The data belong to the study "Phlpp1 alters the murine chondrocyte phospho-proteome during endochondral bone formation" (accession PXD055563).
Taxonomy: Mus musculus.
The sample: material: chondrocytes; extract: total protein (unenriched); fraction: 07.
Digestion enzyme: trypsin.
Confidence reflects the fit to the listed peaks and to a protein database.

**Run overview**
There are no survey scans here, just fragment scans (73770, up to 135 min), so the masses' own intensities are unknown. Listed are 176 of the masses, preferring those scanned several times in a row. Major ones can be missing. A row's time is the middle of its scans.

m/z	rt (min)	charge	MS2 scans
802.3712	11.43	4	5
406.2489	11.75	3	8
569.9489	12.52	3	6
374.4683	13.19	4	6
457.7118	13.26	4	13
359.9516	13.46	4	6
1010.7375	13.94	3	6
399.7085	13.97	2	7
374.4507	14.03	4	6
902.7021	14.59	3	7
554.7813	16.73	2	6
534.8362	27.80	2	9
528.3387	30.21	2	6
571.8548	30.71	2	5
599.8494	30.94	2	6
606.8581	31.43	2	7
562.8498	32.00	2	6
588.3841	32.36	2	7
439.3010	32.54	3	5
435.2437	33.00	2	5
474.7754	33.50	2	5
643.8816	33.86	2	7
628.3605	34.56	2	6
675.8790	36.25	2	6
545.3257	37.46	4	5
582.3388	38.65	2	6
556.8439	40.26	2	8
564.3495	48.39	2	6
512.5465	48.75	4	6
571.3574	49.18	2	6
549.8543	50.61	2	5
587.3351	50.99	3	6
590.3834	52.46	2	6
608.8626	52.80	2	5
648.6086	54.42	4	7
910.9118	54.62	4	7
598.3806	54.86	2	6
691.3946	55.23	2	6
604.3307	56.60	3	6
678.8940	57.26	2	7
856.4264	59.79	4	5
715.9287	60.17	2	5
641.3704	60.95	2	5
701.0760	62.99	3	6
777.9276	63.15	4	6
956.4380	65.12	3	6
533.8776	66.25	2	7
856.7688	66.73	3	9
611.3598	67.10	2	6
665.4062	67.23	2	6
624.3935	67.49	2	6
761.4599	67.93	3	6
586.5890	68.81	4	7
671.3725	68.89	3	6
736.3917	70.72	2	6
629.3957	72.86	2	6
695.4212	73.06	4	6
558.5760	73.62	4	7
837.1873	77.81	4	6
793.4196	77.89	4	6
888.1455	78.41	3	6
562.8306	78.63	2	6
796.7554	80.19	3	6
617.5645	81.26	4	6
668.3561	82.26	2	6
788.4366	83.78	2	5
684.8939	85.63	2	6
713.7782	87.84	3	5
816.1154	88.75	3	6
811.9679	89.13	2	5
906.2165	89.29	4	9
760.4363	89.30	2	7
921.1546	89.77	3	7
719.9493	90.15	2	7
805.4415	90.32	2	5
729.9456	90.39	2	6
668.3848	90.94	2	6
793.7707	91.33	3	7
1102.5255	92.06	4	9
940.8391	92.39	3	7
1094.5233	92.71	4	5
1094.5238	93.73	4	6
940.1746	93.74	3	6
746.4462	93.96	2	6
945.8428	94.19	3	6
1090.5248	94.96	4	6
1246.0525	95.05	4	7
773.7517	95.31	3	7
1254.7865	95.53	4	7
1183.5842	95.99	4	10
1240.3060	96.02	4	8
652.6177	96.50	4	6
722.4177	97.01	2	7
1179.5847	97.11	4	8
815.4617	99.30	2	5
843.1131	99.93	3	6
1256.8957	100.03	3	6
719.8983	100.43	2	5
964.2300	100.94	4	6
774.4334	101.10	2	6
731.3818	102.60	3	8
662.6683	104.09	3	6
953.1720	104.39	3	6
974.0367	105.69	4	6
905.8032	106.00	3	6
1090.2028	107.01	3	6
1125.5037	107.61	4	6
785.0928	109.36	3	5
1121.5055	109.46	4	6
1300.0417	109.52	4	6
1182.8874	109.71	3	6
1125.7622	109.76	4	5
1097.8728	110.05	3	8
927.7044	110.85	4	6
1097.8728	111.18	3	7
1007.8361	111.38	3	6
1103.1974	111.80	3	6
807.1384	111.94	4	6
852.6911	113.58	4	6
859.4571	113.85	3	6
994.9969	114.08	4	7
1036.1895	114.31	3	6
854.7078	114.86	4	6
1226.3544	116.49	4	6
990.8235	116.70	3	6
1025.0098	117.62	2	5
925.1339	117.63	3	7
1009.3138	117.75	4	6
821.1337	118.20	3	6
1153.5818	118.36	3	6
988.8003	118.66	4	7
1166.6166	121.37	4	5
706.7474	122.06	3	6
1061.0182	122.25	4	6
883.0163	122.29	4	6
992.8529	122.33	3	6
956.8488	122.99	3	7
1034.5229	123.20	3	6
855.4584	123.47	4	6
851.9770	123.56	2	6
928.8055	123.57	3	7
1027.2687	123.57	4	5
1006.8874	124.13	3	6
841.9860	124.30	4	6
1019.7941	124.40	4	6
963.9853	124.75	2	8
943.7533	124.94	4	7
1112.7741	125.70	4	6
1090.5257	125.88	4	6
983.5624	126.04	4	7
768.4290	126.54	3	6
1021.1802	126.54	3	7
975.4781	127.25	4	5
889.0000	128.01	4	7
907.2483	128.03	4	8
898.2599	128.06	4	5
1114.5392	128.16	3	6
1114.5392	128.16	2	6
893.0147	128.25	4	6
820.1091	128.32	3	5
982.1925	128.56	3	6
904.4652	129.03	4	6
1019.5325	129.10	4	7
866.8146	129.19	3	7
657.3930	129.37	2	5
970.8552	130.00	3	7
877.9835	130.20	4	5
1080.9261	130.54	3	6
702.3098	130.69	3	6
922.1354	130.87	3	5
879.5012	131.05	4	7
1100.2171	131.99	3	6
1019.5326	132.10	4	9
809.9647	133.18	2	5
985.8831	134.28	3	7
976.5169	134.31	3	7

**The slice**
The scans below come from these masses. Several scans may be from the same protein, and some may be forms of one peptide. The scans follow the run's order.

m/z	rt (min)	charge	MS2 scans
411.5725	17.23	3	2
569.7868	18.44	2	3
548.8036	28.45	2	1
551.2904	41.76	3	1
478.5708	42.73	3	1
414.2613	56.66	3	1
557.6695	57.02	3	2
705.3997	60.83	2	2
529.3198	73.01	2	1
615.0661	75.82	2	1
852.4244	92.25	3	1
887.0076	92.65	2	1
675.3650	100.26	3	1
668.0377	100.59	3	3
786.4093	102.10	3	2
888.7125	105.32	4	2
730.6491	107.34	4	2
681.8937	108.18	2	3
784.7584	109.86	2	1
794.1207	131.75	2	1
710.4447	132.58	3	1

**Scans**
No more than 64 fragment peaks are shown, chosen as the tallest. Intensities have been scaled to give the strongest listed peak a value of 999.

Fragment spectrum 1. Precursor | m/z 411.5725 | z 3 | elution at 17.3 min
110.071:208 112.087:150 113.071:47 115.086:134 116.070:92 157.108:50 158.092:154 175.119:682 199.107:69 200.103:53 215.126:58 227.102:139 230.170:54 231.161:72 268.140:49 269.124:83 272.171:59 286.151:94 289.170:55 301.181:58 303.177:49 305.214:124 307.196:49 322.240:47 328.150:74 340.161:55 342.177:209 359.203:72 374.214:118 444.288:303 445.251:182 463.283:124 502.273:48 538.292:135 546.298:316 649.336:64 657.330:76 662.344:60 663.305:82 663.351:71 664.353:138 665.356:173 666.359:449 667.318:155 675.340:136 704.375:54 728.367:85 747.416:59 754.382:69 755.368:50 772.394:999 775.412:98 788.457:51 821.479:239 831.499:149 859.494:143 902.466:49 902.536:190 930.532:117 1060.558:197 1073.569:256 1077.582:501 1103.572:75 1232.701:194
Leading candidate: [TMTpro]-RPETAAQR
Certainty: confident
Close rivals: none
Source protein: ERO1-like protein alpha (Ero1a, Q8R180)
Interpreted peaks:
110.071 208 ?
112.087 150 R-NH3 immonium
113.071 47 ?
115.086 134 ?
116.070 92 ?
157.108 50 y1-H2O
158.092 154 y1-NH3
175.119 682 y1
199.107 69 ?
200.103 53 ?
215.126 58 ?
227.102 139 ?
230.170 54 ?
231.161 72 b1++
268.140 49 ?
269.124 83 ?
272.171 59 ?
286.151 94 y2-NH3
289.170 55 ?
301.181 58 ?
303.177 49 y2
305.214 124 cleaved tag
307.196 49 ?
322.240 47 ?
328.150 74 internal PET
340.161 55 ?
342.177 209 ?
359.203 72 ?
374.214 118 y3
444.288 303 ?
445.251 182 y4
463.283 124 ?
502.273 48 ?
538.292 135 ?
546.298 316 y5
649.336 64 ?
657.330 76 y6-H2O
662.344 60 ?
663.305 82 ?
663.351 71 ?
664.353 138 ?
665.356 173 ?
666.359 449 ?
667.318 155 ?
675.340 136 y6
704.375 54 ?
728.367 85 ?
747.416 59 ?
754.382 69 y7-H2O
755.368 50 y7-NH3
772.394 999 y7
775.412 98 ?
788.457 51 b4
821.479 239 ?
831.499 149 a5
859.494 143 b5
902.466 49 ?
902.536 190 a6
930.532 117 b6
1060.558 197 ?
1073.569 256 ?
1077.582 501 ?
1103.572 75 ?
1232.701 194 prec

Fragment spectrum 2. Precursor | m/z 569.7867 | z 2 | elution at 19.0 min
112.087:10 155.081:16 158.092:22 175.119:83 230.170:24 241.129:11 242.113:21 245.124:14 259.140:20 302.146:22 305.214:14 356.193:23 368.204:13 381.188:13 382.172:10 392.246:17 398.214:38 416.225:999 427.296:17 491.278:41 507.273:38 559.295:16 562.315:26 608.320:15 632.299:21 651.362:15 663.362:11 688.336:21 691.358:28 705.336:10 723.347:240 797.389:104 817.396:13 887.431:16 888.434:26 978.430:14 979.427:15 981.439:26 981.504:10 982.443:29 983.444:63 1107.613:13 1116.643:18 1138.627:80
Leading candidate: [TMTpro]-SDTDPGSR
Certainty: confident
Close rivals: none
Source protein: Phosphatidate phosphatase LPIN2 (Lpin2, Q99PI5)
Interpreted peaks:
112.087 10 R-NH3 immonium
155.081 16 internal PG
158.092 22 y1-NH3
175.119 83 y1
230.170 24 ?
241.129 11 ?
242.113 21 internal PGS
245.124 14 y2-NH3
259.140 20 ?
302.146 22 y3-NH3
305.214 14 cleaved tag
356.193 23 ?
368.204 13 ?
381.188 13 ?
382.172 10 ?
392.246 17 b1
398.214 38 y4-H2O
416.225 999 y4
427.296 17 ?
491.278 41 ?
507.273 38 b2
559.295 16 ?
562.315 26 ?
608.320 15 b3
632.299 21 y6
651.362 15 ?
663.362 11 ?
688.336 21 ?
691.358 28 ?
705.336 10 b4-H2O
723.347 240 b4
797.389 104 ?
817.396 13 ?
887.431 16 ?
888.434 26 ?
978.430 14 ?
979.427 15 ?
981.439 26 ?
981.504 10 ?
982.443 29 ?
983.444 63 ?
1107.613 13 ?
1116.643 18 ?
1138.627 80 ?

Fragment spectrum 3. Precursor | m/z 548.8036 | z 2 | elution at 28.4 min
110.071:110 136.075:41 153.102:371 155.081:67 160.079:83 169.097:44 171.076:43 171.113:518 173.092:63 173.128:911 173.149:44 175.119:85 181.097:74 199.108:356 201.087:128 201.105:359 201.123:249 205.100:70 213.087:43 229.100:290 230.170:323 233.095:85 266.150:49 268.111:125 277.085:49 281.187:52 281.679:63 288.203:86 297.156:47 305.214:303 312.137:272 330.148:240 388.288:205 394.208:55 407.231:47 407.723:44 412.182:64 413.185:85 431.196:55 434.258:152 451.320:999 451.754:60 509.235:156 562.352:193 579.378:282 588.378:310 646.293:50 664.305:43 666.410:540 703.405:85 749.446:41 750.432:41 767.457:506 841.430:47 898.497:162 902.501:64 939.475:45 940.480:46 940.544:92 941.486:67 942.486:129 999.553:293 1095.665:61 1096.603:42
Leading candidate: TPMTSQK[TMTpro]
Certainty: fairly confident
Close rivals: none
Source protein: Hydroxyacyl-coenzyme A dehydrogenase, mitochondrial (Hadh, Q61425)
Interpreted peaks:
110.071 110 ?
136.075 41 ?
153.102 371 ?
155.081 67 ?
160.079 83 ?
169.097 44 ?
171.076 43 ?
171.113 518 a2
173.092 63 ?
173.128 911 ?
173.149 44 ?
175.119 85 ?
181.097 74 b2-H2O
199.108 356 b2
201.087 128 ?
201.105 359 internal PM-CO
201.123 249 ?
205.100 70 internal MT-CO
213.087 43 ?
229.100 290 internal PM
230.170 323 ?
233.095 85 internal MT
266.150 49 ?
268.111 125 ?
277.085 49 ?
281.187 52 ?
281.679 63 ?
288.203 86 ?
297.156 47 ?
305.214 303 cleaved tag
312.137 272 b3-H2O
330.148 240 b3
388.288 205 ?
394.208 55 ?
407.231 47 ?
407.723 44 ?
412.182 64 ?
413.185 85 b4-H2O
431.196 55 b4
434.258 152 ?
451.320 999 y1
451.754 60 ?
509.235 156 ?
562.352 193 y2-NH3
579.378 282 y2
588.378 310 ?
646.293 50 ?
664.305 43 ?
666.410 540 y3
703.405 85 ?
749.446 41 y4-H2O
750.432 41 y4-NH3
767.457 506 y4
841.430 47 ?
898.497 162 y5
902.501 64 ?
939.475 45 ?
940.480 46 ?
940.544 92 ?
941.486 67 ?
942.486 129 ?
999.553 293 ?
1095.665 61 ?
1096.603 42 prec

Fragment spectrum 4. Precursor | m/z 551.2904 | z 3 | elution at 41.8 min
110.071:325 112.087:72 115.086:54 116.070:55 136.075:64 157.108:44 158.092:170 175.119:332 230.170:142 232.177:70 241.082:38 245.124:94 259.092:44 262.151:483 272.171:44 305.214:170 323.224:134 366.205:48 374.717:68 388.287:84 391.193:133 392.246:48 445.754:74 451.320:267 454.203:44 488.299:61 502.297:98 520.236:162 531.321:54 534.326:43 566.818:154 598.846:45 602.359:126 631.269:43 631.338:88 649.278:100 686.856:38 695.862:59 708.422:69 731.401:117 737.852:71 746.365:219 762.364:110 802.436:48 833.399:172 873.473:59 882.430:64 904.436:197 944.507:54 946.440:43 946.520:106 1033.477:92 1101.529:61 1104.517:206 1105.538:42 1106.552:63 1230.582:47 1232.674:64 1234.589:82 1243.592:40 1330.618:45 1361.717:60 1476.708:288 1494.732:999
Leading candidate: [TMTpro]-SRAEAALEEESR
Certainty: confident
Close rivals: none
Source protein: SWI/SNF-related matrix-associated actin-dependent regulator of chromatin subfamily E member 1 (Smarce1, O54941)
Interpreted peaks:
110.071 325 ?
112.087 72 R-NH3 immonium
115.086 54 ?
116.070 55 ?
136.075 64 ?
157.108 44 y1-H2O
158.092 170 y1-NH3
175.119 332 y1
230.170 142 ?
232.177 70 ?
241.082 38 internal EE-H2O
245.124 94 y2-NH3
259.092 44 internal EE
262.151 483 y2
272.171 44 ?
305.214 170 cleaved tag
323.224 134 ?
366.205 48 b4-NH3++
374.717 68 b4++
388.287 84 ?
391.193 133 y3
392.246 48 b1
445.754 74 b6++
451.320 267 ?
454.203 44 ?
488.299 61 ?
502.297 98 b7++
520.236 162 y4
531.321 54 b2-NH3
534.326 43 ?
566.818 154 b8++
598.846 45 ?
602.359 126 b3-NH3
631.269 43 y5-H2O
631.338 88 b9++
649.278 100 y5
686.856 38 b10-H2O++
695.862 59 b10++
708.422 69 ?
731.401 117 b4-NH3
737.852 71 ?
746.365 219 ?
762.364 110 y6
802.436 48 b5-NH3
833.399 172 y7
873.473 59 b6-NH3
882.430 64 ?
904.436 197 y8
944.507 54 ?
946.440 43 ?
946.520 106 ?
1033.477 92 y9
1101.529 61 ?
1104.517 206 y10
1105.538 42 ?
1106.552 63 ?
1230.582 47 ?
1232.674 64 ?
1234.589 82 ?
1243.592 40 y11-NH3
1330.618 45 ?
1361.717 60 ?
1476.708 288 ?
1494.732 999 ?

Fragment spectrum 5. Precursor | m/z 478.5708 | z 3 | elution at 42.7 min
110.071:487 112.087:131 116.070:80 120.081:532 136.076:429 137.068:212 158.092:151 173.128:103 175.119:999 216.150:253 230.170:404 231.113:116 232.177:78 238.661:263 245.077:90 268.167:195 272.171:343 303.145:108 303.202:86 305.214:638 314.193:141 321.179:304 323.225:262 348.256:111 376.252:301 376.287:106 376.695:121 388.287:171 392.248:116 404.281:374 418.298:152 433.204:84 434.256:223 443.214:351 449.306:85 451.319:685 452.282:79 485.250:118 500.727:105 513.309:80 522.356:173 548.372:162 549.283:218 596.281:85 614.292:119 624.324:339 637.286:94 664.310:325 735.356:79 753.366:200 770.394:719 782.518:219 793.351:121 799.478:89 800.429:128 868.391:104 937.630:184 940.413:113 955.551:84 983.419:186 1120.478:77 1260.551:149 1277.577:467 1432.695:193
Leading candidate: [TMTpro]-EDDEFYRR
Certainty: confident
Close rivals: none
Source protein: Beta-1,4-galactosyltransferase 7 (B4galt7, Q8R087)
Interpreted peaks:
110.071 487 ?
112.087 131 R-NH3 immonium
116.070 80 ?
120.081 532 F immonium
136.076 429 Y immonium
137.068 212 ?
158.092 151 y1-NH3
173.128 103 ?
175.119 999 y1
216.150 253 ?
230.170 404 ?
231.113 116 ?
232.177 78 ?
238.661 263 ?
245.077 90 ?
268.167 195 ?
272.171 343 ?
303.145 108 ?
303.202 86 ?
305.214 638 cleaved tag
314.193 141 y2-NH3
321.179 304 y4++
323.225 262 ?
348.256 111 ?
376.252 301 ?
376.287 106 ?
376.695 121 y5-H2O++
388.287 171 ?
392.248 116 ?
404.281 374 ?
418.298 152 ?
433.204 84 ?
434.256 223 b1
443.214 351 y6++
449.306 85 ?
451.319 685 ?
452.282 79 ?
485.250 118 ?
500.727 105 y7++
513.309 80 ?
522.356 173 ?
548.372 162 ?
549.283 218 b2
596.281 85 internal EFYR
614.292 119 ?
624.324 339 y4-NH3
637.286 94 ?
664.310 325 b3
735.356 79 ?
753.366 200 y5-NH3
770.394 719 y5
782.518 219 ?
793.351 121 b4
799.478 89 ?
800.429 128 ?
868.391 104 y6-NH3
937.630 184 ?
940.413 113 b5
955.551 84 ?
983.419 186 y7-NH3
1120.478 77 ?
1260.551 149 ?
1277.577 467 ?
1432.695 193 ?

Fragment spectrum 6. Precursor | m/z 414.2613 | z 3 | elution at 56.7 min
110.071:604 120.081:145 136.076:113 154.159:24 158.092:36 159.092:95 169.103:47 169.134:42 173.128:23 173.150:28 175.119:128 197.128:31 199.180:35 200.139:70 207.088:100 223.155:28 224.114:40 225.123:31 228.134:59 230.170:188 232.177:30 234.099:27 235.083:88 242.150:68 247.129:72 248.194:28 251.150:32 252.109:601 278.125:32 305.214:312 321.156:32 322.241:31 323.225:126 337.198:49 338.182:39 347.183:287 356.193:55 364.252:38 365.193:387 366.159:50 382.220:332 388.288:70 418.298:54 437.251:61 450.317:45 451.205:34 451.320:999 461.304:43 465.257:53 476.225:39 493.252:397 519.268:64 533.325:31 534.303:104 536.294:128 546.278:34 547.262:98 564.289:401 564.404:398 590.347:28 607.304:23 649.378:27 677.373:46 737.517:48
Leading candidate: HNIQALLK[TMTpro]
Certainty: confident
Close rivals: none
Source protein: cAMP-dependent protein kinase type I-alpha regulatory subunit (Prkar1a, Q9DBC7)
Interpreted peaks:
110.071 604 H immonium
120.081 145 ?
136.076 113 ?
154.159 24 ?
158.092 36 ?
159.092 95 ?
169.103 47 ?
169.134 42 ?
173.128 23 ?
173.150 28 ?
175.119 128 ?
197.128 31 ?
199.180 35 ?
200.139 70 internal NI-CO
207.088 100 ?
223.155 28 ?
224.114 40 a2
225.123 31 ?
228.134 59 internal NI
230.170 188 ?
232.177 30 ?
234.099 27 b2-H2O
235.083 88 b2-NH3
242.150 68 internal IQ
247.129 72 b4++
248.194 28 ?
251.150 32 ?
252.109 601 b2
278.125 32 ?
305.214 312 cleaved tag
321.156 32 ?
322.241 31 ?
323.225 126 ?
337.198 49 a3
338.182 39 ?
347.183 287 b3-H2O
356.193 55 internal NIQ
364.252 38 ?
365.193 387 b3
366.159 50 ?
382.220 332 ?
388.288 70 ?
418.298 54 ?
437.251 61 ?
450.317 45 ?
451.205 34 ?
451.320 999 y1
461.304 43 ?
465.257 53 a4
476.225 39 b4-NH3
493.252 397 b4
519.268 64 ?
533.325 31 ?
534.303 104 ?
536.294 128 a5
546.278 34 b5-H2O
547.262 98 b5-NH3
564.289 401 b5
564.404 398 y2
590.347 28 ?
607.304 23 ?
649.378 27 a6
677.373 46 b6
737.517 48 ?

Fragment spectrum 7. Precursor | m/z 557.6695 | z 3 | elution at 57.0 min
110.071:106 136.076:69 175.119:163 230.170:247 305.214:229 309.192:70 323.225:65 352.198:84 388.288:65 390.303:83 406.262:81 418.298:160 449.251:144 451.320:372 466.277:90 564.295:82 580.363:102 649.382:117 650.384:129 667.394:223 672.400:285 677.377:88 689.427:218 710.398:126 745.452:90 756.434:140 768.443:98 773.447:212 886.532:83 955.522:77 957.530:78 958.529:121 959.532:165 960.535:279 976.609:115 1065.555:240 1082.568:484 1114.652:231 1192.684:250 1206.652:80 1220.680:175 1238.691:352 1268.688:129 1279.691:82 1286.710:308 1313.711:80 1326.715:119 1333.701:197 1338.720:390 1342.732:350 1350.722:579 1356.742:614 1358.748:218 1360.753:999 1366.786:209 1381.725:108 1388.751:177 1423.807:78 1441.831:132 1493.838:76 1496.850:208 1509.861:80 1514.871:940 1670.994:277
Leading candidate: [TMTpro]-LRDTLTSEK[TMTpro]
Certainty: confident
Close rivals: none
Source protein: Calcyclin-binding protein (Cacybp, Q9CXW3)
Interpreted peaks:
110.071 106 ?
136.076 69 ?
175.119 163 ?
230.170 247 ?
305.214 229 cleaved tag
309.192 70 ?
323.225 65 ?
352.198 84 ?
388.288 65 ?
390.303 83 a1
406.262 81 ?
418.298 160 b1
449.251 144 ?
451.320 372 y1
466.277 90 ?
564.295 82 ?
580.363 102 y2
649.382 117 y3-H2O
650.384 129 ?
667.394 223 y3
672.400 285 b3-NH3
677.377 88 ?
689.427 218 b3
710.398 126 ?
745.452 90 ?
756.434 140 ?
768.443 98 y4
773.447 212 b4-NH3
886.532 83 b5-NH3
955.522 77 ?
957.530 78 ?
958.529 121 ?
959.532 165 ?
960.535 279 ?
976.609 115 ?
1065.555 240 ?
1082.568 484 ?
1114.652 231 ?
1192.684 250 a8
1206.652 80 ?
1220.680 175 b8
1238.691 352 ?
1268.688 129 ?
1279.691 82 ?
1286.710 308 ?
1313.711 80 ?
1326.715 119 ?
1333.701 197 ?
1338.720 390 ?
1342.732 350 ?
1350.722 579 ?
1356.742 614 ?
1358.748 218 ?
1360.753 999 ?
1366.786 209 ?
1381.725 108 ?
1388.751 177 ?
1423.807 78 ?
1441.831 132 ?
1493.838 76 ?
1496.850 208 ?
1509.861 80 ?
1514.871 940 ?
1670.994 277 prec

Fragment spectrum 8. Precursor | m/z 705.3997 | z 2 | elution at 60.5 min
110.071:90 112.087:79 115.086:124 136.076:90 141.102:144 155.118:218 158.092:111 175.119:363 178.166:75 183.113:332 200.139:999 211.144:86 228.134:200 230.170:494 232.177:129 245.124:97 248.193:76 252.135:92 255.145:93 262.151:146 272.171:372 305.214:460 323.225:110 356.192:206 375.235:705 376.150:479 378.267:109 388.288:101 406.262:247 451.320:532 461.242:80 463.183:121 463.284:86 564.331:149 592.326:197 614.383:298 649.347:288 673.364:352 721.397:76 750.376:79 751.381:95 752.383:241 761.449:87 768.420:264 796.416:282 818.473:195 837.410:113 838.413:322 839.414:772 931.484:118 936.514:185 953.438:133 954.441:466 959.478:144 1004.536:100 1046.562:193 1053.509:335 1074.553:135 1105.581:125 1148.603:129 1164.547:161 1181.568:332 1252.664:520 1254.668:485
Leading candidate: [TMTpro]-TGEGFYK[TMTpro]
Certainty: confident
Close rivals: none
Source protein: Hydroxyacyl-coenzyme A dehydrogenase, mitochondrial (Hadh, Q61425)
Interpreted peaks:
110.071 90 ?
112.087 79 ?
115.086 124 ?
136.076 90 Y immonium
141.102 144 ?
155.118 218 ?
158.092 111 ?
175.119 363 ?
178.166 75 ?
183.113 332 ?
200.139 999 ?
211.144 86 ?
228.134 200 ?
230.170 494 ?
232.177 129 ?
245.124 97 ?
248.193 76 ?
252.135 92 ?
255.145 93 ?
262.151 146 ?
272.171 372 ?
305.214 460 cleaved tag
323.225 110 ?
356.192 206 ?
375.235 705 ?
376.150 479 ?
378.267 109 a1
388.288 101 ?
406.262 247 b1
451.320 532 y1
461.242 80 ?
463.183 121 ?
463.284 86 b2
564.331 149 a3
592.326 197 b3
614.383 298 y2
649.347 288 b4
673.364 352 ?
721.397 76 ?
750.376 79 ?
751.381 95 ?
752.383 241 ?
761.449 87 y3
768.420 264 a5
796.416 282 b5
818.473 195 y4
837.410 113 ?
838.413 322 ?
839.414 772 ?
931.484 118 a6
936.514 185 ?
953.438 133 ?
954.441 466 ?
959.478 144 b6
1004.536 100 y6
1046.562 193 ?
1053.509 335 ?
1074.553 135 ?
1105.581 125 ?
1148.603 129 ?
1164.547 161 ?
1181.568 332 ?
1252.664 520 ?
1254.668 485 ?

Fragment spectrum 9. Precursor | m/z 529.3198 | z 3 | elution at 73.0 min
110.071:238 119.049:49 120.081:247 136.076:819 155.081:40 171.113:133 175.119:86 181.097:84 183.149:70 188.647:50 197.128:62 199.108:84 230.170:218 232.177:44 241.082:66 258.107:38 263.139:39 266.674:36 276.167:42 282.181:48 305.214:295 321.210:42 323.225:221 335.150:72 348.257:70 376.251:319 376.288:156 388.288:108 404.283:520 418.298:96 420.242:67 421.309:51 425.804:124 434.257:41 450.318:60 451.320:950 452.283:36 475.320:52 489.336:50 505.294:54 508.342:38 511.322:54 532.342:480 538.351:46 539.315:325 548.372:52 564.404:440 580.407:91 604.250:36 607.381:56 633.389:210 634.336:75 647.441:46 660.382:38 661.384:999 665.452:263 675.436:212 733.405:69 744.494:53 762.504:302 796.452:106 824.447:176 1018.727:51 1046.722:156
Leading candidate: [TMTpro]-VQEYPTLK[TMTpro]
Certainty: confident
Close rivals: none
Source protein: E3 ubiquitin-protein transferase MAEA (Maea, Q4VC33)
Interpreted peaks:
110.071 238 ?
119.049 49 ?
120.081 247 ?
136.076 819 Y immonium
155.081 40 ?
171.113 133 internal PT-CO
175.119 86 ?
181.097 84 internal PT-H2O
183.149 70 ?
188.647 50 ?
197.128 62 ?
199.108 84 internal PT
230.170 218 ?
232.177 44 ?
241.082 66 ?
258.107 38 internal QE
263.139 39 ?
266.674 36 ?
276.167 42 ?
282.181 48 ?
305.214 295 cleaved tag
321.210 42 ?
323.225 221 ?
335.150 72 ?
348.257 70 ?
376.251 319 ?
376.288 156 a1
388.288 108 ?
404.283 520 b1
418.298 96 ?
420.242 67 ?
421.309 51 ?
425.804 124 ?
434.257 41 ?
450.318 60 ?
451.320 950 y1
452.283 36 ?
475.320 52 ?
489.336 50 ?
505.294 54 ?
508.342 38 ?
511.322 54 ?
532.342 480 b2
538.351 46 ?
539.315 325 ?
548.372 52 ?
564.404 440 y2
580.407 91 ?
604.250 36 ?
607.381 56 ?
633.389 210 a3
634.336 75 ?
647.441 46 y3-H2O
660.382 38 ?
661.384 999 b3
665.452 263 y3
675.436 212 ?
733.405 69 ?
744.494 53 y4-H2O
762.504 302 y4
796.452 106 a4
824.447 176 b4
1018.727 51 ?
1046.722 156 ?

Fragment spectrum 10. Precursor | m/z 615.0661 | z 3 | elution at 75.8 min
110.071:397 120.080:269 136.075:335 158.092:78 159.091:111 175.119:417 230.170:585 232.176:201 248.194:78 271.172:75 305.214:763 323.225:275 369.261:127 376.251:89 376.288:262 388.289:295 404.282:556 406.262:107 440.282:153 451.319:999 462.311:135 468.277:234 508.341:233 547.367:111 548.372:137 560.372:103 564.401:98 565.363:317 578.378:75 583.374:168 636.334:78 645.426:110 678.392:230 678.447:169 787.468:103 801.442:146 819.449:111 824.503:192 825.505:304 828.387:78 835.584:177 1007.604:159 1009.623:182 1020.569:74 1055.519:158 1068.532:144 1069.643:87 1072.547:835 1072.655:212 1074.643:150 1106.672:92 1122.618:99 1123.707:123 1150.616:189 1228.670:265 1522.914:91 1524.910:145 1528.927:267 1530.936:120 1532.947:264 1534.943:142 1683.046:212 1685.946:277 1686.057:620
Leading candidate: [TMTpro]-K[TMTpro]VSLELGGK[TMTpro]
Certainty: confident
Close rivals: none
Source protein: Mitochondrial 10-formyltetrahydrofolate dehydrogenase (Aldh1l2, Q8K009) (or a close relative)
Interpreted peaks:
110.071 397 ?
120.080 269 ?
136.075 335 ?
158.092 78 ?
159.091 111 ?
175.119 417 ?
230.170 585 ?
232.176 201 ?
248.194 78 ?
271.172 75 ?
305.214 763 cleaved tag
323.225 275 ?
369.261 127 b1++
376.251 89 ?
376.288 262 ?
388.289 295 ?
404.282 556 ?
406.262 107 ?
440.282 153 ?
451.319 999 y1
462.311 135 b3++
468.277 234 ?
508.341 233 y2
547.367 111 ?
548.372 137 ?
560.372 103 ?
564.401 98 ?
565.363 317 y3
578.378 75 ?
583.374 168 b5++
636.334 78 ?
645.426 110 ?
678.392 230 ?
678.447 169 y4
787.468 103 ?
801.442 146 ?
819.449 111 ?
824.503 192 ?
825.505 304 ?
828.387 78 ?
835.584 177 ?
1007.604 159 y7
1009.623 182 ?
1020.569 74 ?
1055.519 158 ?
1068.532 144 ?
1069.643 87 ?
1072.547 835 ?
1072.655 212 ?
1074.643 150 ?
1106.672 92 y8
1122.618 99 ?
1123.707 123 ?
1150.616 189 ?
1228.670 265 ?
1522.914 91 ?
1524.910 145 ?
1528.927 267 ?
1530.936 120 ?
1532.947 264 ?
1534.943 142 ?
1683.046 212 ?
1685.946 277 ?
1686.057 620 ?

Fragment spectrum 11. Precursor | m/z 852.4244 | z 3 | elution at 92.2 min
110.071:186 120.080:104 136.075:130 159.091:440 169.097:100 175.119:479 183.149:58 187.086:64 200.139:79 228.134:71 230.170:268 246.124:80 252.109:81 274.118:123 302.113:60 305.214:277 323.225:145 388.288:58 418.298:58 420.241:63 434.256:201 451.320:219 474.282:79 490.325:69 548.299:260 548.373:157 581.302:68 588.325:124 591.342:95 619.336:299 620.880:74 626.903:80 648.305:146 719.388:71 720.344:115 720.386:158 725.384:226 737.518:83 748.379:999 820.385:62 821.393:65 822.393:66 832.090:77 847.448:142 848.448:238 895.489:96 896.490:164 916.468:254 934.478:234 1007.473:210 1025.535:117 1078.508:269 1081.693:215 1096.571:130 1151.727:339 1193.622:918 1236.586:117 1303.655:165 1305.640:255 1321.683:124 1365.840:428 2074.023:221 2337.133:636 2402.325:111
Leading candidate: [TMTpro]-ENAEVSWDQPAEGLHNWIR
Certainty: confident
Close rivals: none
Source protein: Mitochondrial 10-formyltetrahydrofolate dehydrogenase (Aldh1l2, Q8K009)
Interpreted peaks:
110.071 186 H immonium
120.080 104 ?
136.075 130 ?
159.091 440 W immonium
169.097 100 ?
175.119 479 y1
183.149 58 ?
187.086 64 ?
200.139 79 ?
228.134 71 ?
230.170 268 ?
246.124 80 ?
252.109 81 ?
274.118 123 ?
302.113 60 ?
305.214 277 cleaved tag
323.225 145 ?
388.288 58 ?
418.298 58 ?
420.241 63 ?
434.256 201 b1
451.320 219 ?
474.282 79 y3
490.325 69 ?
548.299 260 b2
548.373 157 ?
581.302 68 ?
588.325 124 y4
591.342 95 a3
619.336 299 b3
620.880 74 ?
626.903 80 ?
648.305 146 ?
719.388 71 ?
720.344 115 ?
720.386 158 a4
725.384 226 y5
737.518 83 ?
748.379 999 b4
820.385 62 ?
821.393 65 ?
822.393 66 ?
832.090 77 ?
847.448 142 b5
848.448 238 ?
895.489 96 y7
896.490 164 ?
916.468 254 b6-H2O
934.478 234 b6
1007.473 210 ?
1025.535 117 ?
1078.508 269 ?
1081.693 215 ?
1096.571 130 ?
1151.727 339 ?
1193.622 918 ?
1236.586 117 ?
1303.655 165 y11-NH3
1305.640 255 ?
1321.683 124 ?
1365.840 428 ?
2074.023 221 ?
2337.133 636 ?
2402.325 111 ?

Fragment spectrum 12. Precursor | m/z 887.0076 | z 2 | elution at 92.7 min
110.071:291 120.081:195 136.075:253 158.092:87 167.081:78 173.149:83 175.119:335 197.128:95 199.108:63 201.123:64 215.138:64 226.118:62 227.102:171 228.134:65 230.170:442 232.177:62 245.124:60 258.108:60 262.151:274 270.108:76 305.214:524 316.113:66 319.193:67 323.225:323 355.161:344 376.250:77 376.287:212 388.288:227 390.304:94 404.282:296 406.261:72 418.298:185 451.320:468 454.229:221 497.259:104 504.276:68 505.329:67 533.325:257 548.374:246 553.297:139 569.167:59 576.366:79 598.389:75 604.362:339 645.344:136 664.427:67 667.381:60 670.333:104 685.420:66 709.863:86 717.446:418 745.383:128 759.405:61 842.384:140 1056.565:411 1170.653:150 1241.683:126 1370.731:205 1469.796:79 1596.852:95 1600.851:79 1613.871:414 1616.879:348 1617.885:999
Leading candidate: [TMTpro]-VEALPEQVVLESR
Certainty: confident
Close rivals: none
Source protein: Nucleus accumbens-associated protein 1 (Nacc1, Q7TSZ8)
Interpreted peaks:
110.071 291 ?
120.081 195 ?
136.075 253 ?
158.092 87 y1-NH3
167.081 78 ?
173.149 83 ?
175.119 335 y1
197.128 95 ?
199.108 63 ?
201.123 64 ?
215.138 64 ?
226.118 62 ?
227.102 171 ?
228.134 65 ?
230.170 442 ?
232.177 62 ?
245.124 60 y2-NH3
258.108 60 ?
262.151 274 y2
270.108 76 ?
305.214 524 cleaved tag
316.113 66 ?
319.193 67 ?
323.225 323 ?
355.161 344 internal PEQ
376.250 77 ?
376.287 212 a1
388.288 227 ?
390.304 94 ?
404.282 296 b1
406.261 72 ?
418.298 185 ?
451.320 468 ?
454.229 221 internal PEQV
497.259 104 ?
504.276 68 y4
505.329 67 a2
533.325 257 b2
548.374 246 ?
553.297 139 internal PEQVV
569.167 59 ?
576.366 79 a3
598.389 75 ?
604.362 339 b3
645.344 136 ?
664.427 67 ?
667.381 60 ?
670.333 104 ?
685.420 66 ?
709.863 86 ?
717.446 418 b4
745.383 128 ?
759.405 61 ?
842.384 140 ?
1056.565 411 y9
1170.653 150 ?
1241.683 126 ?
1370.731 205 ?
1469.796 79 ?
1596.852 95 ?
1600.851 79 ?
1613.871 414 ?
1616.879 348 ?
1617.885 999 ?

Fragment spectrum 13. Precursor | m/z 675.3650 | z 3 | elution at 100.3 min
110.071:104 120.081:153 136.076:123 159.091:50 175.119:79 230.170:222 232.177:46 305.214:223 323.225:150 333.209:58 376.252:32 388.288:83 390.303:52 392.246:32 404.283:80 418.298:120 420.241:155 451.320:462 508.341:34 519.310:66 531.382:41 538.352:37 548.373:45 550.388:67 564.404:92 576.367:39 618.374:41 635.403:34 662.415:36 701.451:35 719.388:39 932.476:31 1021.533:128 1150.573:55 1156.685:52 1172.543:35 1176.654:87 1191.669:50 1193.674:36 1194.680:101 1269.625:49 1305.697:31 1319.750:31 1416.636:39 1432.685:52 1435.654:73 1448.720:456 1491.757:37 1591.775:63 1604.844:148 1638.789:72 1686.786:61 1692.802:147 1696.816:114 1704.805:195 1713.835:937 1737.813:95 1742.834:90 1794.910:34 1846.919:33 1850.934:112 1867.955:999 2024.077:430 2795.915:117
Leading candidate: [TMTpro]-DLGEEALNEYLK[TMTpro] + a sodium ion in place of a proton (+21.982 Da) (site open)
Certainty: fairly confident
Close rivals: none
Source protein: Mitochondrial 10-formyltetrahydrofolate dehydrogenase (Aldh1l2, Q8K009)
Interpreted peaks:
110.071 104 ?
120.081 153 ?
136.076 123 Y immonium
159.091 50 ?
175.119 79 ?
230.170 222 ?
232.177 46 ?
305.214 223 cleaved tag
323.225 150 ?
333.209 58 ?
376.252 32 ?
388.288 83 ?
390.303 52 ?
392.246 32 a1
404.283 80 ?
418.298 120 ?
420.241 155 b1
451.320 462 y1
508.341 34 ?
519.310 66 ?
531.382 41 ?
538.352 37 ?
548.373 45 ?
550.388 67 ?
564.404 92 y2
576.367 39 ?
618.374 41 ?
635.403 34 ?
662.415 36 ?
701.451 35 ?
719.388 39 b4
932.476 31 ?
1021.533 128 ?
1150.573 55 ?
1156.685 52 ?
1172.543 35 ?
1176.654 87 y7
1191.669 50 ?
1193.674 36 ?
1194.680 101 ?
1269.625 49 ?
1305.697 31 y8
1319.750 31 ?
1416.636 39 ?
1432.685 52 ?
1435.654 73 ?
1448.720 456 ?
1491.757 37 y10
1591.775 63 ?
1604.844 148 y11
1638.789 72 ?
1686.786 61 ?
1692.802 147 ?
1696.816 114 ?
1704.805 195 ?
1713.835 937 ?
1737.813 95 ?
1742.834 90 ?
1794.910 34 ?
1846.919 33 ?
1850.934 112 ?
1867.955 999 ?
2024.077 430 prec
2795.915 117 ?

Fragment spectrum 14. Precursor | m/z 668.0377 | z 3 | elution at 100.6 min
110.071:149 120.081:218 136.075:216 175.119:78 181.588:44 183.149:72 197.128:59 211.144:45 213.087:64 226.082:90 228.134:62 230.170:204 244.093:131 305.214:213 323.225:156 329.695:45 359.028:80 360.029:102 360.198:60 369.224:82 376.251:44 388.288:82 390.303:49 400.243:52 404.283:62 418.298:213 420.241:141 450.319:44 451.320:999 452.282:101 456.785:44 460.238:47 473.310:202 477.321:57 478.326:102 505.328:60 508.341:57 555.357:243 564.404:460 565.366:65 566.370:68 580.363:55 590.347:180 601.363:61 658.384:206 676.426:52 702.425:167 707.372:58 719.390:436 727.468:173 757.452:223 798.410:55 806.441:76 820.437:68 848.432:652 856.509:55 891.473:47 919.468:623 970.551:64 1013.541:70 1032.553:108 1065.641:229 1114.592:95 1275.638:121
Against scan 13, the neutral mass is about 21.98 Da lighter. Shared peaks include that scan's b1, b4, y1 and y2.
Leading candidate: [TMTpro]-DLGEEALNEYLK[TMTpro]
Certainty: confident
Close rivals: none
Source protein: Mitochondrial 10-formyltetrahydrofolate dehydrogenase (Aldh1l2, Q8K009)
Interpreted peaks:
110.071 149 ?
120.081 218 ?
136.075 216 Y immonium
175.119 78 ?
181.588 44 ?
183.149 72 ?
197.128 59 ?
211.144 45 ?
213.087 64 ?
226.082 90 internal NE-H2O
228.134 62 internal LN
230.170 204 ?
244.093 131 internal NE
305.214 213 cleaved tag
323.225 156 ?
329.695 45 ?
359.028 80 ?
360.029 102 ?
360.198 60 ?
369.224 82 ?
376.251 44 ?
388.288 82 ?
390.303 49 ?
400.243 52 ?
404.283 62 ?
418.298 213 ?
420.241 141 b1
450.319 44 ?
451.320 999 y1
452.282 101 ?
456.785 44 ?
460.238 47 ?
473.310 202 ?
477.321 57 ?
478.326 102 ?
505.328 60 a2
508.341 57 ?
555.357 243 ?
564.404 460 y2
565.366 65 ?
566.370 68 ?
580.363 55 ?
590.347 180 b3
601.363 61 ?
658.384 206 ?
676.426 52 ?
702.425 167 ?
707.372 58 ?
719.390 436 b4
727.468 173 y3
757.452 223 ?
798.410 55 ?
806.441 76 ?
820.437 68 a5
848.432 652 b5
856.509 55 y4
891.473 47 a6
919.468 623 b6
970.551 64 y5
1013.541 70 ?
1032.553 108 b7
1065.641 229 ?
1114.592 95 ?
1275.638 121 b9

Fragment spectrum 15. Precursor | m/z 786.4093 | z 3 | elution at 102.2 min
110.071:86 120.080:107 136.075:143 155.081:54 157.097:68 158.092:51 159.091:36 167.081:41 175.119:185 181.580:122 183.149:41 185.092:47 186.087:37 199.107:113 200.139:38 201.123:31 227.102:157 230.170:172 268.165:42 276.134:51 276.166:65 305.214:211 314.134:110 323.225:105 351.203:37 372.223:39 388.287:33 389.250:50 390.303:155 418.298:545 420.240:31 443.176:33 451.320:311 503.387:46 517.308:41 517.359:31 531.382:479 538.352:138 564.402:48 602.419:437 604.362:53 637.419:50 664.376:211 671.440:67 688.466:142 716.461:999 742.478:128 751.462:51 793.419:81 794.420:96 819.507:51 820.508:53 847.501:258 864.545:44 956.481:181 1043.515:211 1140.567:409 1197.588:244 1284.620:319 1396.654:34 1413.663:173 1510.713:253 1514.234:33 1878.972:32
Leading candidate: [TMTpro]-LIANMPESGPSYEFQLTR
Certainty: confident
Close rivals: none
Source protein: ERO1-like protein alpha (Ero1a, Q8R180)
Interpreted peaks:
110.071 86 ?
120.080 107 F immonium
136.075 143 Y immonium
155.081 54 internal GP
157.097 68 internal PS-CO
158.092 51 y1-NH3
159.091 36 ?
167.081 41 internal PS-H2O
175.119 185 y1
181.580 122 ?
183.149 41 ?
185.092 47 internal PS
186.087 37 internal AN
199.107 113 internal PE-CO
200.139 38 ?
201.123 31 ?
227.102 157 internal PE
230.170 172 ?
268.165 42 ?
276.134 51 internal FQ
276.166 65 y2
305.214 211 cleaved tag
314.134 110 internal PES
323.225 105 ?
351.203 37 ?
372.223 39 y3-NH3
388.287 33 ?
389.250 50 y3
390.303 155 a1
418.298 545 b1
420.240 31 ?
443.176 33 ?
451.320 311 ?
503.387 46 a2
517.308 41 y4
517.359 31 ?
531.382 479 b2
538.352 138 ?
564.402 48 ?
602.419 437 b3
604.362 53 ?
637.419 50 ?
664.376 211 y5
671.440 67 ?
688.466 142 a4
716.461 999 b4
742.478 128 ?
751.462 51 ?
793.419 81 y6
794.420 96 ?
819.507 51 a5
820.508 53 a5 isotope
847.501 258 b5
864.545 44 ?
956.481 181 y7
1043.515 211 y8
1140.567 409 y9
1197.588 244 y10
1284.620 319 y11
1396.654 34 ?
1413.663 173 y12
1510.713 253 y13
1514.234 33 ?
1878.972 32 ?

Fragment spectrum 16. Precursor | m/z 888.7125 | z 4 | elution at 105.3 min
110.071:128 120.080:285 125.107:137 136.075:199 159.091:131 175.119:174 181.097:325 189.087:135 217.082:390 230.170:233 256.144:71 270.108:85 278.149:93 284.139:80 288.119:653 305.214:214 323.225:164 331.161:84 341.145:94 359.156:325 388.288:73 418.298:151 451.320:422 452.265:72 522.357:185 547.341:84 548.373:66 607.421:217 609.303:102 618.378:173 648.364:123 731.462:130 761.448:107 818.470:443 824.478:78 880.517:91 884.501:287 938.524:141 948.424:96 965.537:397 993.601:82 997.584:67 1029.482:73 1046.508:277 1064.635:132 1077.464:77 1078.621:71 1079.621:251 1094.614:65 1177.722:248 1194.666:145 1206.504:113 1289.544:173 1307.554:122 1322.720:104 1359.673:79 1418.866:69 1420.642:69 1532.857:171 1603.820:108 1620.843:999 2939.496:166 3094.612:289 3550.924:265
Leading candidate: SEAAVPPWVESHDEETIQQQILALSADK[TMTpro]R
Certainty: fairly confident
Close rivals: none
Source protein: Synapse-associated protein 1 (Syap1, Q9D5V6)
Interpreted peaks:
110.071 128 H immonium
120.080 285 ?
125.107 137 ?
136.075 199 ?
159.091 131 W immonium
175.119 174 y1
181.097 325 ?
189.087 135 a2
217.082 390 b2
230.170 233 ?
256.144 71 ?
270.108 85 b3-H2O
278.149 93 ?
284.139 80 ?
288.119 653 b3
305.214 214 cleaved tag
323.225 164 ?
331.161 84 a4
341.145 94 b4-H2O
359.156 325 b4
388.288 73 ?
418.298 151 ?
451.320 422 ?
452.265 72 ?
522.357 185 ?
547.341 84 ?
548.373 66 ?
607.421 217 y2
609.303 102 internal PPWVE
618.378 173 ?
648.364 123 ?
731.462 130 ?
761.448 107 ?
818.470 443 ?
824.478 78 ?
880.517 91 y5
884.501 287 ?
938.524 141 ?
948.424 96 ?
965.537 397 ?
993.601 82 y6
997.584 67 ?
1029.482 73 ?
1046.508 277 ?
1064.635 132 y7
1077.464 77 ?
1078.621 71 ?
1079.621 251 ?
1094.614 65 ?
1177.722 248 y8
1194.666 145 ?
1206.504 113 ?
1289.544 173 ?
1307.554 122 ?
1322.720 104 ?
1359.673 79 ?
1418.866 69 y10
1420.642 69 ?
1532.857 171 ?
1603.820 108 ?
1620.843 999 ?
2939.496 166 ?
3094.612 289 y24
3550.924 265 ?

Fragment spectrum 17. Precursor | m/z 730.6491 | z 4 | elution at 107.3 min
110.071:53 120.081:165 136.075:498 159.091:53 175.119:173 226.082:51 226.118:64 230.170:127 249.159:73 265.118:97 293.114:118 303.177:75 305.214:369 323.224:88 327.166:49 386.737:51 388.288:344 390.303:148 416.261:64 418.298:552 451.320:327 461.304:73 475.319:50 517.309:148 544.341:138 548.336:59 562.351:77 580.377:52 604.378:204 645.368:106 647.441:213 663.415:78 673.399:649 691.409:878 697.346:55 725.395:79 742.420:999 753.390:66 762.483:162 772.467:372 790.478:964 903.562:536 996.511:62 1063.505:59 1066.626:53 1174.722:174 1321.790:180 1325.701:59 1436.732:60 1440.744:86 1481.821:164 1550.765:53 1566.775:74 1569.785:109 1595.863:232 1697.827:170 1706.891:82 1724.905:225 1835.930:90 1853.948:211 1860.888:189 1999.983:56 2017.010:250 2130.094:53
Leading candidate: [TMTpro]-IWSVIYEENC[Carbamidomethyl]FK[TMTpro]PQTIQR
Certainty: confident
Close rivals: none
Source protein: ERO1-like protein alpha (Ero1a, Q8R180)
Interpreted peaks:
110.071 53 ?
120.081 165 F immonium
136.075 498 Y immonium
159.091 53 W immonium
175.119 173 y1
226.082 51 ?
226.118 64 internal PQ
230.170 127 ?
249.159 73 ?
265.118 97 internal YE-CO
293.114 118 internal YE
303.177 75 y2
305.214 369 cleaved tag
323.224 88 ?
327.166 49 internal PQT
386.737 51 ?
388.288 344 ?
390.303 148 a1
416.261 64 y3
418.298 552 b1
451.320 327 ?
461.304 73 ?
475.319 50 ?
517.309 148 y4
544.341 138 ?
548.336 59 ?
562.351 77 ?
580.377 52 internal FK[TMTpro]
604.378 204 b2
645.368 106 y5
647.441 213 ?
663.415 78 a3
673.399 649 b3-H2O
691.409 878 b3
697.346 55 ?
725.395 79 y6-NH3
742.420 999 y6
753.390 66 ?
762.483 162 a4
772.467 372 b4-H2O
790.478 964 b4
903.562 536 b5
996.511 62 ?
1063.505 59 ?
1066.626 53 b6
1174.722 174 y7
1321.790 180 y8
1325.701 59 ?
1436.732 60 ?
1440.744 86 ?
1481.821 164 y9
1550.765 53 ?
1566.775 74 ?
1569.785 109 ?
1595.863 232 y10
1697.827 170 ?
1706.891 82 y11-H2O
1724.905 225 y11
1835.930 90 y12-H2O
1853.948 211 y12
1860.888 189 ?
1999.983 56 y13-NH3
2017.010 250 y13
2130.094 53 y14

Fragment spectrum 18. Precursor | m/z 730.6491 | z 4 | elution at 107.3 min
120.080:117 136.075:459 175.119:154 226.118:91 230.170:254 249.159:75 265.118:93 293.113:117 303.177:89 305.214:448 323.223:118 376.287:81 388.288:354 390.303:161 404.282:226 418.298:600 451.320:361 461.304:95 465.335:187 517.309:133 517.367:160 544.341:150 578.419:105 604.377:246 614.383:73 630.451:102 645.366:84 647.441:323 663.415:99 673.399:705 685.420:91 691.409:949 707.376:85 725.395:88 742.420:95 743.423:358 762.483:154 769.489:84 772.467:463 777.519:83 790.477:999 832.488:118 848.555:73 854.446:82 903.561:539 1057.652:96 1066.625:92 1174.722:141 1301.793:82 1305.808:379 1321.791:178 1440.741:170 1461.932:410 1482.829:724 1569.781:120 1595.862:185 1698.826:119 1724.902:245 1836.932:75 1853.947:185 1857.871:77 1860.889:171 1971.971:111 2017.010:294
The same precursor as scan 17 and at about the same time. Shared peaks include that scan's y5, y6, y7, y8, y10, y11, y12 and y13.
Leading candidate: [TMTpro]-IWSVIYEENC[Carbamidomethyl]FK[TMTpro]PQTIQR
Certainty: confident
Close rivals: none
Source protein: ERO1-like protein alpha (Ero1a, Q8R180)
Interpreted peaks:
120.080 117 F immonium
136.075 459 Y immonium
175.119 154 y1
226.118 91 internal PQ
230.170 254 ?
249.159 75 ?
265.118 93 internal YE-CO
293.113 117 internal YE
303.177 89 y2
305.214 448 cleaved tag
323.223 118 ?
376.287 81 ?
388.288 354 ?
390.303 161 a1
404.282 226 ?
418.298 600 b1
451.320 361 ?
461.304 95 ?
465.335 187 ?
517.309 133 y4
517.367 160 ?
544.341 150 ?
578.419 105 ?
604.377 246 b2
614.383 73 ?
630.451 102 ?
645.366 84 y5
647.441 323 ?
663.415 99 a3
673.399 705 b3-H2O
685.420 91 ?
691.409 949 b3
707.376 85 ?
725.395 88 y6-NH3
742.420 95 y6
743.423 358 ?
762.483 154 a4
769.489 84 ?
772.467 463 b4-H2O
777.519 83 ?
790.477 999 b4
832.488 118 ?
848.555 73 ?
854.446 82 y11-NH3++
903.561 539 b5
1057.652 96 ?
1066.625 92 b6
1174.722 141 y7
1301.793 82 ?
1305.808 379 ?
1321.791 178 y8
1440.741 170 ?
1461.932 410 ?
1482.829 724 ?
1569.781 120 ?
1595.862 185 y10
1698.826 119 ?
1724.902 245 y11
1836.932 75 y12-NH3
1853.947 185 y12
1857.871 77 ?
1860.889 171 ?
1971.971 111 ?
2017.010 294 y13

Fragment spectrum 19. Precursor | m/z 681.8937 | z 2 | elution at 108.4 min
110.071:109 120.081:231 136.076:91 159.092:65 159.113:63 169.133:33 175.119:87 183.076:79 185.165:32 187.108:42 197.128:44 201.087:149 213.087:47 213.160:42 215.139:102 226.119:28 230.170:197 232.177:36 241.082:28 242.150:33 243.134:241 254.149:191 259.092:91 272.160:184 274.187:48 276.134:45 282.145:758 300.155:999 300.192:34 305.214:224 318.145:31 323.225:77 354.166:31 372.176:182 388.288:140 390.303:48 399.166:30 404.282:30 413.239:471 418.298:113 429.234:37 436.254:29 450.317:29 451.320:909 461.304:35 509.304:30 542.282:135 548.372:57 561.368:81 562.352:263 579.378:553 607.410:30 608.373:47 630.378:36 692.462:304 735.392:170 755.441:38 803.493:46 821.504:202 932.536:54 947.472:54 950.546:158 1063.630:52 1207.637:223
Leading candidate: [Acetyl]-ASVLEELQK[TMTpro]
Certainty: confident
Close rivals: none
Source protein: Calcyclin-binding protein (Cacybp, Q9CXW3)
Interpreted peaks:
110.071 109 ?
120.081 231 ?
136.076 91 ?
159.092 65 ?
159.113 63 internal SV-CO
169.133 33 ?
175.119 87 ?
183.076 79 b2-H2O
185.165 32 internal VL-CO
187.108 42 internal SV
197.128 44 ?
201.087 149 b2
213.087 47 ?
213.160 42 internal VL
215.139 102 internal LE-CO
226.119 28 ?
230.170 197 ?
232.177 36 ?
241.082 28 internal EE-H2O
242.150 33 internal LQ
243.134 241 internal LE
254.149 191 ?
259.092 91 internal EE
272.160 184 a3
274.187 48 ?
276.134 45 ?
282.145 758 b3-H2O
300.155 999 b3
300.192 34 internal SVL
305.214 224 cleaved tag
318.145 31 ?
323.225 77 ?
354.166 31 internal LEE-H2O
372.176 182 internal LEE
388.288 140 ?
390.303 48 ?
399.166 30 ?
404.282 30 ?
413.239 471 b4
418.298 113 ?
429.234 37 internal SVLE
436.254 29 ?
450.317 29 ?
451.320 909 y1
461.304 35 ?
509.304 30 ?
542.282 135 b5
548.372 57 ?
561.368 81 y2-H2O
562.352 263 y2-NH3
579.378 553 y2
607.410 30 ?
608.373 47 ?
630.378 36 ?
692.462 304 y3
735.392 170 ?
755.441 38 ?
803.493 46 y4-H2O
821.504 202 y4
932.536 54 y5-H2O
947.472 54 ?
950.546 158 y5
1063.630 52 y6
1207.637 223 ?

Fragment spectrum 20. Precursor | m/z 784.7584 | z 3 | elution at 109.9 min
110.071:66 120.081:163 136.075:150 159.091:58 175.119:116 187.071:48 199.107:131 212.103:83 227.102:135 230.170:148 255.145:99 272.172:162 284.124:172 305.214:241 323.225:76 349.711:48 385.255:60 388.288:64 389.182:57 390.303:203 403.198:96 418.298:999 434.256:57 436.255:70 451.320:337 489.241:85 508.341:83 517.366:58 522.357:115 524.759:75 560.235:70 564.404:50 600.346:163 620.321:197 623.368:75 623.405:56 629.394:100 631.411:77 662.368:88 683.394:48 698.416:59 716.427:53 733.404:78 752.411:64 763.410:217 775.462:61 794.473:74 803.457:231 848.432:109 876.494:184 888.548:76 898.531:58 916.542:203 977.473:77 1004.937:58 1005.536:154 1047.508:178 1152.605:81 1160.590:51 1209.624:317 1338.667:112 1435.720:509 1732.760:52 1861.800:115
Leading candidate: [TMTpro]-LPNSSLPEGFELYSQLPR via the M+1 peak
Certainty: confident
Close rivals: none
Source protein: RNA polymerase II-associated protein 1 (Rpap1, Q80TE0)
Interpreted peaks:
110.071 66 ?
120.081 163 F immonium
136.075 150 Y immonium
159.091 58 ?
175.119 116 y1
187.071 48 internal EG
199.107 131 internal PE-CO
212.103 83 internal PN
227.102 135 internal PE
230.170 148 ?
255.145 99 y2-NH3
272.172 162 y2
284.124 172 internal PEG
305.214 241 cleaved tag
323.225 76 ?
349.711 48 ?
385.255 60 y3
388.288 64 ?
389.182 57 ?
390.303 203 a1
403.198 96 ?
418.298 999 b1
434.256 57 ?
436.255 70 ?
451.320 337 ?
489.241 85 ?
508.341 83 ?
517.366 58 ?
522.357 115 ?
524.759 75 ?
560.235 70 internal PEGFE
564.404 50 ?
600.346 163 y5
620.321 197 ?
623.368 75 ?
623.405 56 ?
629.394 100 b3
631.411 77 ?
662.368 88 ?
683.394 48 ?
698.416 59 b4-H2O
716.427 53 b4
733.404 78 ?
752.411 64 ?
763.410 217 y6
775.462 61 a5
794.473 74 ?
803.457 231 b5
848.432 109 ?
876.494 184 y7
888.548 76 a6
898.531 58 b6-H2O
916.542 203 b6
977.473 77 ?
1004.937 58 ?
1005.536 154 y8
1047.508 178 ?
1152.605 81 y9
1160.590 51 ?
1209.624 317 y10
1338.667 112 y11
1435.720 509 y12
1732.760 52 ?
1861.800 115 ?

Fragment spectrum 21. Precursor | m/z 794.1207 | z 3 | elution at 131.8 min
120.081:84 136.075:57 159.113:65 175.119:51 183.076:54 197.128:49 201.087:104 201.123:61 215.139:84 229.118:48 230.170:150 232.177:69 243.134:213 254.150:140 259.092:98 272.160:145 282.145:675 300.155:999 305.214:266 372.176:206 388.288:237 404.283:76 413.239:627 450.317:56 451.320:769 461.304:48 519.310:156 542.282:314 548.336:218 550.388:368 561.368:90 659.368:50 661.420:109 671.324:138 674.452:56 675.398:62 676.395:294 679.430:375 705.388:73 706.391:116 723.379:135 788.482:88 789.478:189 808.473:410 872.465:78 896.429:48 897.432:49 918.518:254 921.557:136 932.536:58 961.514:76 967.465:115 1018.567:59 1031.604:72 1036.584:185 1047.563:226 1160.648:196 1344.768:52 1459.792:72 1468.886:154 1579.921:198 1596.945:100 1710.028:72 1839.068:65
Relative to scan 19, the neutral mass is about 1017.57 Da heavier. Recurring here: scan 19's b2, b3, b4, b5 and y1. Moved by the same mass: that scan's y2 to 1596.95 (y8 here), y3 to 1710.03 (y9 here), y4 to 1839.07 (y10 here).
Leading candidate: [Acetyl]-ASVLEELQK[TMTpro]DLEEVK[TMTpro]
Certainty: confident
Close rivals: none
Source protein: Calcyclin-binding protein (Cacybp, Q9CXW3)
Interpreted peaks:
120.081 84 ?
136.075 57 ?
159.113 65 ?
175.119 51 ?
183.076 54 b2-H2O
197.128 49 ?
201.087 104 b2
201.123 61 internal DL-CO
215.139 84 internal LE-CO
229.118 48 internal DL
230.170 150 ?
232.177 69 ?
243.134 213 internal LE
254.150 140 ?
259.092 98 internal EE
272.160 145 a3
282.145 675 b3-H2O
300.155 999 b3
305.214 266 cleaved tag
372.176 206 internal LEE
388.288 237 ?
404.283 76 ?
413.239 627 b4
450.317 56 ?
451.320 769 y1
461.304 48 ?
519.310 156 ?
542.282 314 b5
548.336 218 internal K[TMTpro]D
550.388 368 y2
561.368 90 internal QK[TMTpro]
659.368 50 ?
661.420 109 y3-H2O
671.324 138 b6
674.452 56 internal LQK[TMTpro]
675.398 62 ?
676.395 294 internal QK[TMTpro]D
679.430 375 y3
705.388 73 ?
706.391 116 ?
723.379 135 ?
788.482 88 ?
789.478 189 internal LQK[TMTpro]D
808.473 410 y4
872.465 78 ?
896.429 48 ?
897.432 49 ?
918.518 254 ?
921.557 136 y5
932.536 58 ?
961.514 76 ?
967.465 115 ?
1018.567 59 y6-H2O
1031.604 72 ?
1036.584 185 y6
1047.563 226 ?
1160.648 196 ?
1344.768 52 b9
1459.792 72 b10
1468.886 154 y7
1579.921 198 y8-NH3
1596.945 100 y8
1710.028 72 y9
1839.068 65 y10

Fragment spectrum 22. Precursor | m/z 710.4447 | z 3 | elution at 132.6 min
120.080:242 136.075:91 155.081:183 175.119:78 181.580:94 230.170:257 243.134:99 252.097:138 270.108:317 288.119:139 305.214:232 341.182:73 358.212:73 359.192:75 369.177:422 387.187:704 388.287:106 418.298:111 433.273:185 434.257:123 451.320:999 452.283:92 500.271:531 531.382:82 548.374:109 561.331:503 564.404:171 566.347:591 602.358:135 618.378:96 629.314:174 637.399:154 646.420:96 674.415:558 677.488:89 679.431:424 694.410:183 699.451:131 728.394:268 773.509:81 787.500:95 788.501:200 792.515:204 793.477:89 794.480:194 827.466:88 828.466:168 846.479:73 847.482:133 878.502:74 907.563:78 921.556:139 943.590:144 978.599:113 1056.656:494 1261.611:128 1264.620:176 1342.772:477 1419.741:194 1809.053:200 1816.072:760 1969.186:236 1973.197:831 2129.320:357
Leading candidate: [TMTpro]-IAELLTELHQLIK[TMTpro]
Certainty: leaning
Close rivals: none
Source protein: SAGA-associated factor 29 (Sgf29, Q9DA08), if the peptide is right
Interpreted peaks:
120.080 242 ?
136.075 91 ?
155.081 183 ?
175.119 78 ?
181.580 94 ?
230.170 257 ?
243.134 99 ?
252.097 138 ?
270.108 317 ?
288.119 139 ?
305.214 232 cleaved tag
341.182 73 ?
358.212 73 ?
359.192 75 ?
369.177 422 ?
387.187 704 ?
388.287 106 ?
418.298 111 b1
433.273 185 ?
434.257 123 ?
451.320 999 y1
452.283 92 ?
500.271 531 ?
531.382 82 ?
548.374 109 ?
561.331 503 ?
564.404 171 y2
566.347 591 ?
602.358 135 ?
618.378 96 b3
629.314 174 ?
637.399 154 ?
646.420 96 ?
674.415 558 ?
677.488 89 y3
679.431 424 ?
694.410 183 ?
699.451 131 ?
728.394 268 ?
773.509 81 ?
787.500 95 ?
788.501 200 ?
792.515 204 ?
793.477 89 ?
794.480 194 ?
827.466 88 ?
828.466 168 ?
846.479 73 ?
847.482 133 ?
878.502 74 ?
907.563 78 ?
921.556 139 ?
943.590 144 ?
978.599 113 ?
1056.656 494 ?
1261.611 128 ?
1264.620 176 ?
1342.772 477 ?
1419.741 194 ?
1809.053 200 ?
1816.072 760 ?
1969.186 236 ?
1973.197 831 ?
2129.320 357 prec

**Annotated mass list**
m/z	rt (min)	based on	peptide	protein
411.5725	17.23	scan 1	[TMTpro]-RPETAAQR	Ero1a
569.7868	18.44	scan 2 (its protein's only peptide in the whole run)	[TMTpro]-SDTDPGSR	Lpin2 (rests on one peptide)
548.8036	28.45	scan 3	TPMTSQK[TMTpro]	Hadh
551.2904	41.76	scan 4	[TMTpro]-SRAEAALEEESR	Smarce1
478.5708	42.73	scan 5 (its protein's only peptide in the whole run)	[TMTpro]-EDDEFYRR	B4galt7 (rests on one peptide)
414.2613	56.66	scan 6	HNIQALLK[TMTpro]	Prkar1a
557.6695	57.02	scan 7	[TMTpro]-LRDTLTSEK[TMTpro]	Cacybp
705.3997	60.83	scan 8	[TMTpro]-TGEGFYK[TMTpro]	Hadh
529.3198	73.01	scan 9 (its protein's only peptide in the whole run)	[TMTpro]-VQEYPTLK[TMTpro]	Maea (rests on one peptide)
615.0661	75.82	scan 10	[TMTpro]-K[TMTpro]VSLELGGK[TMTpro]	Aldh1l2 (or a close relative)
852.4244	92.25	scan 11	[TMTpro]-ENAEVSWDQPAEGLHNWIR	Aldh1l2
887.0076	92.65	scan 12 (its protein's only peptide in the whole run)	[TMTpro]-VEALPEQVVLESR	Nacc1 (rests on one peptide)
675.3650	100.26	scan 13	[TMTpro]-DLGEEALNEYLK[TMTpro] with a sodium ion in place of a proton (+21.982 Da); the site is not settled	Aldh1l2
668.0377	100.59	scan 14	[TMTpro]-DLGEEALNEYLK[TMTpro]	Aldh1l2
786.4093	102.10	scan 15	[TMTpro]-LIANMPESGPSYEFQLTR	Ero1a
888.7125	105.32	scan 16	SEAAVPPWVESHDEETIQQQILALSADK[TMTpro]R	Syap1
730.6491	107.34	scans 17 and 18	[TMTpro]-IWSVIYEENC[Carbamidomethyl]FK[TMTpro]PQTIQR	Ero1a
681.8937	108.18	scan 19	[Acetyl]-ASVLEELQK[TMTpro]	Cacybp
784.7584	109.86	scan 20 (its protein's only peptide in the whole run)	[TMTpro]-LPNSSLPEGFELYSQLPR via the M+1 peak	Rpap1 (rests on one peptide)
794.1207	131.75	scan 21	[Acetyl]-ASVLEELQK[TMTpro]DLEEVK[TMTpro]	Cacybp
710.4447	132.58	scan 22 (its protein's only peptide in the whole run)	[TMTpro]-IAELLTELHQLIK[TMTpro] (uncertain)	Sgf29, if the peptide is right (rests on one peptide)

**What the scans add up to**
- Scans 1, 15, 17 and 18: 3 peptides of ERO1-like protein alpha (Ero1a, Q8R180). These scans cover residues 27-34, 198-215 and 416-433 of its 464 residues.
- Scans 3 and 8: 2 peptides of Hydroxyacyl-coenzyme A dehydrogenase, mitochondrial (Hadh, Q61425). These scans cover residues 186-192 and 306-312 of its 314 residues.
- Scans 7, 19 and 21: 3 peptides of Calcyclin-binding protein (Cacybp, Q9CXW3). These scans cover residues 2-16 and 27-35 of its 229 residues.
- Scans 10, 11, 13 and 14: 3 peptides of Mitochondrial 10-formyltetrahydrofolate dehydrogenase (Aldh1l2, Q8K009). These scans cover residues 229-247, 690-698 and 904-915 of its 923 residues. 1 of the peptides could also come from a close relative.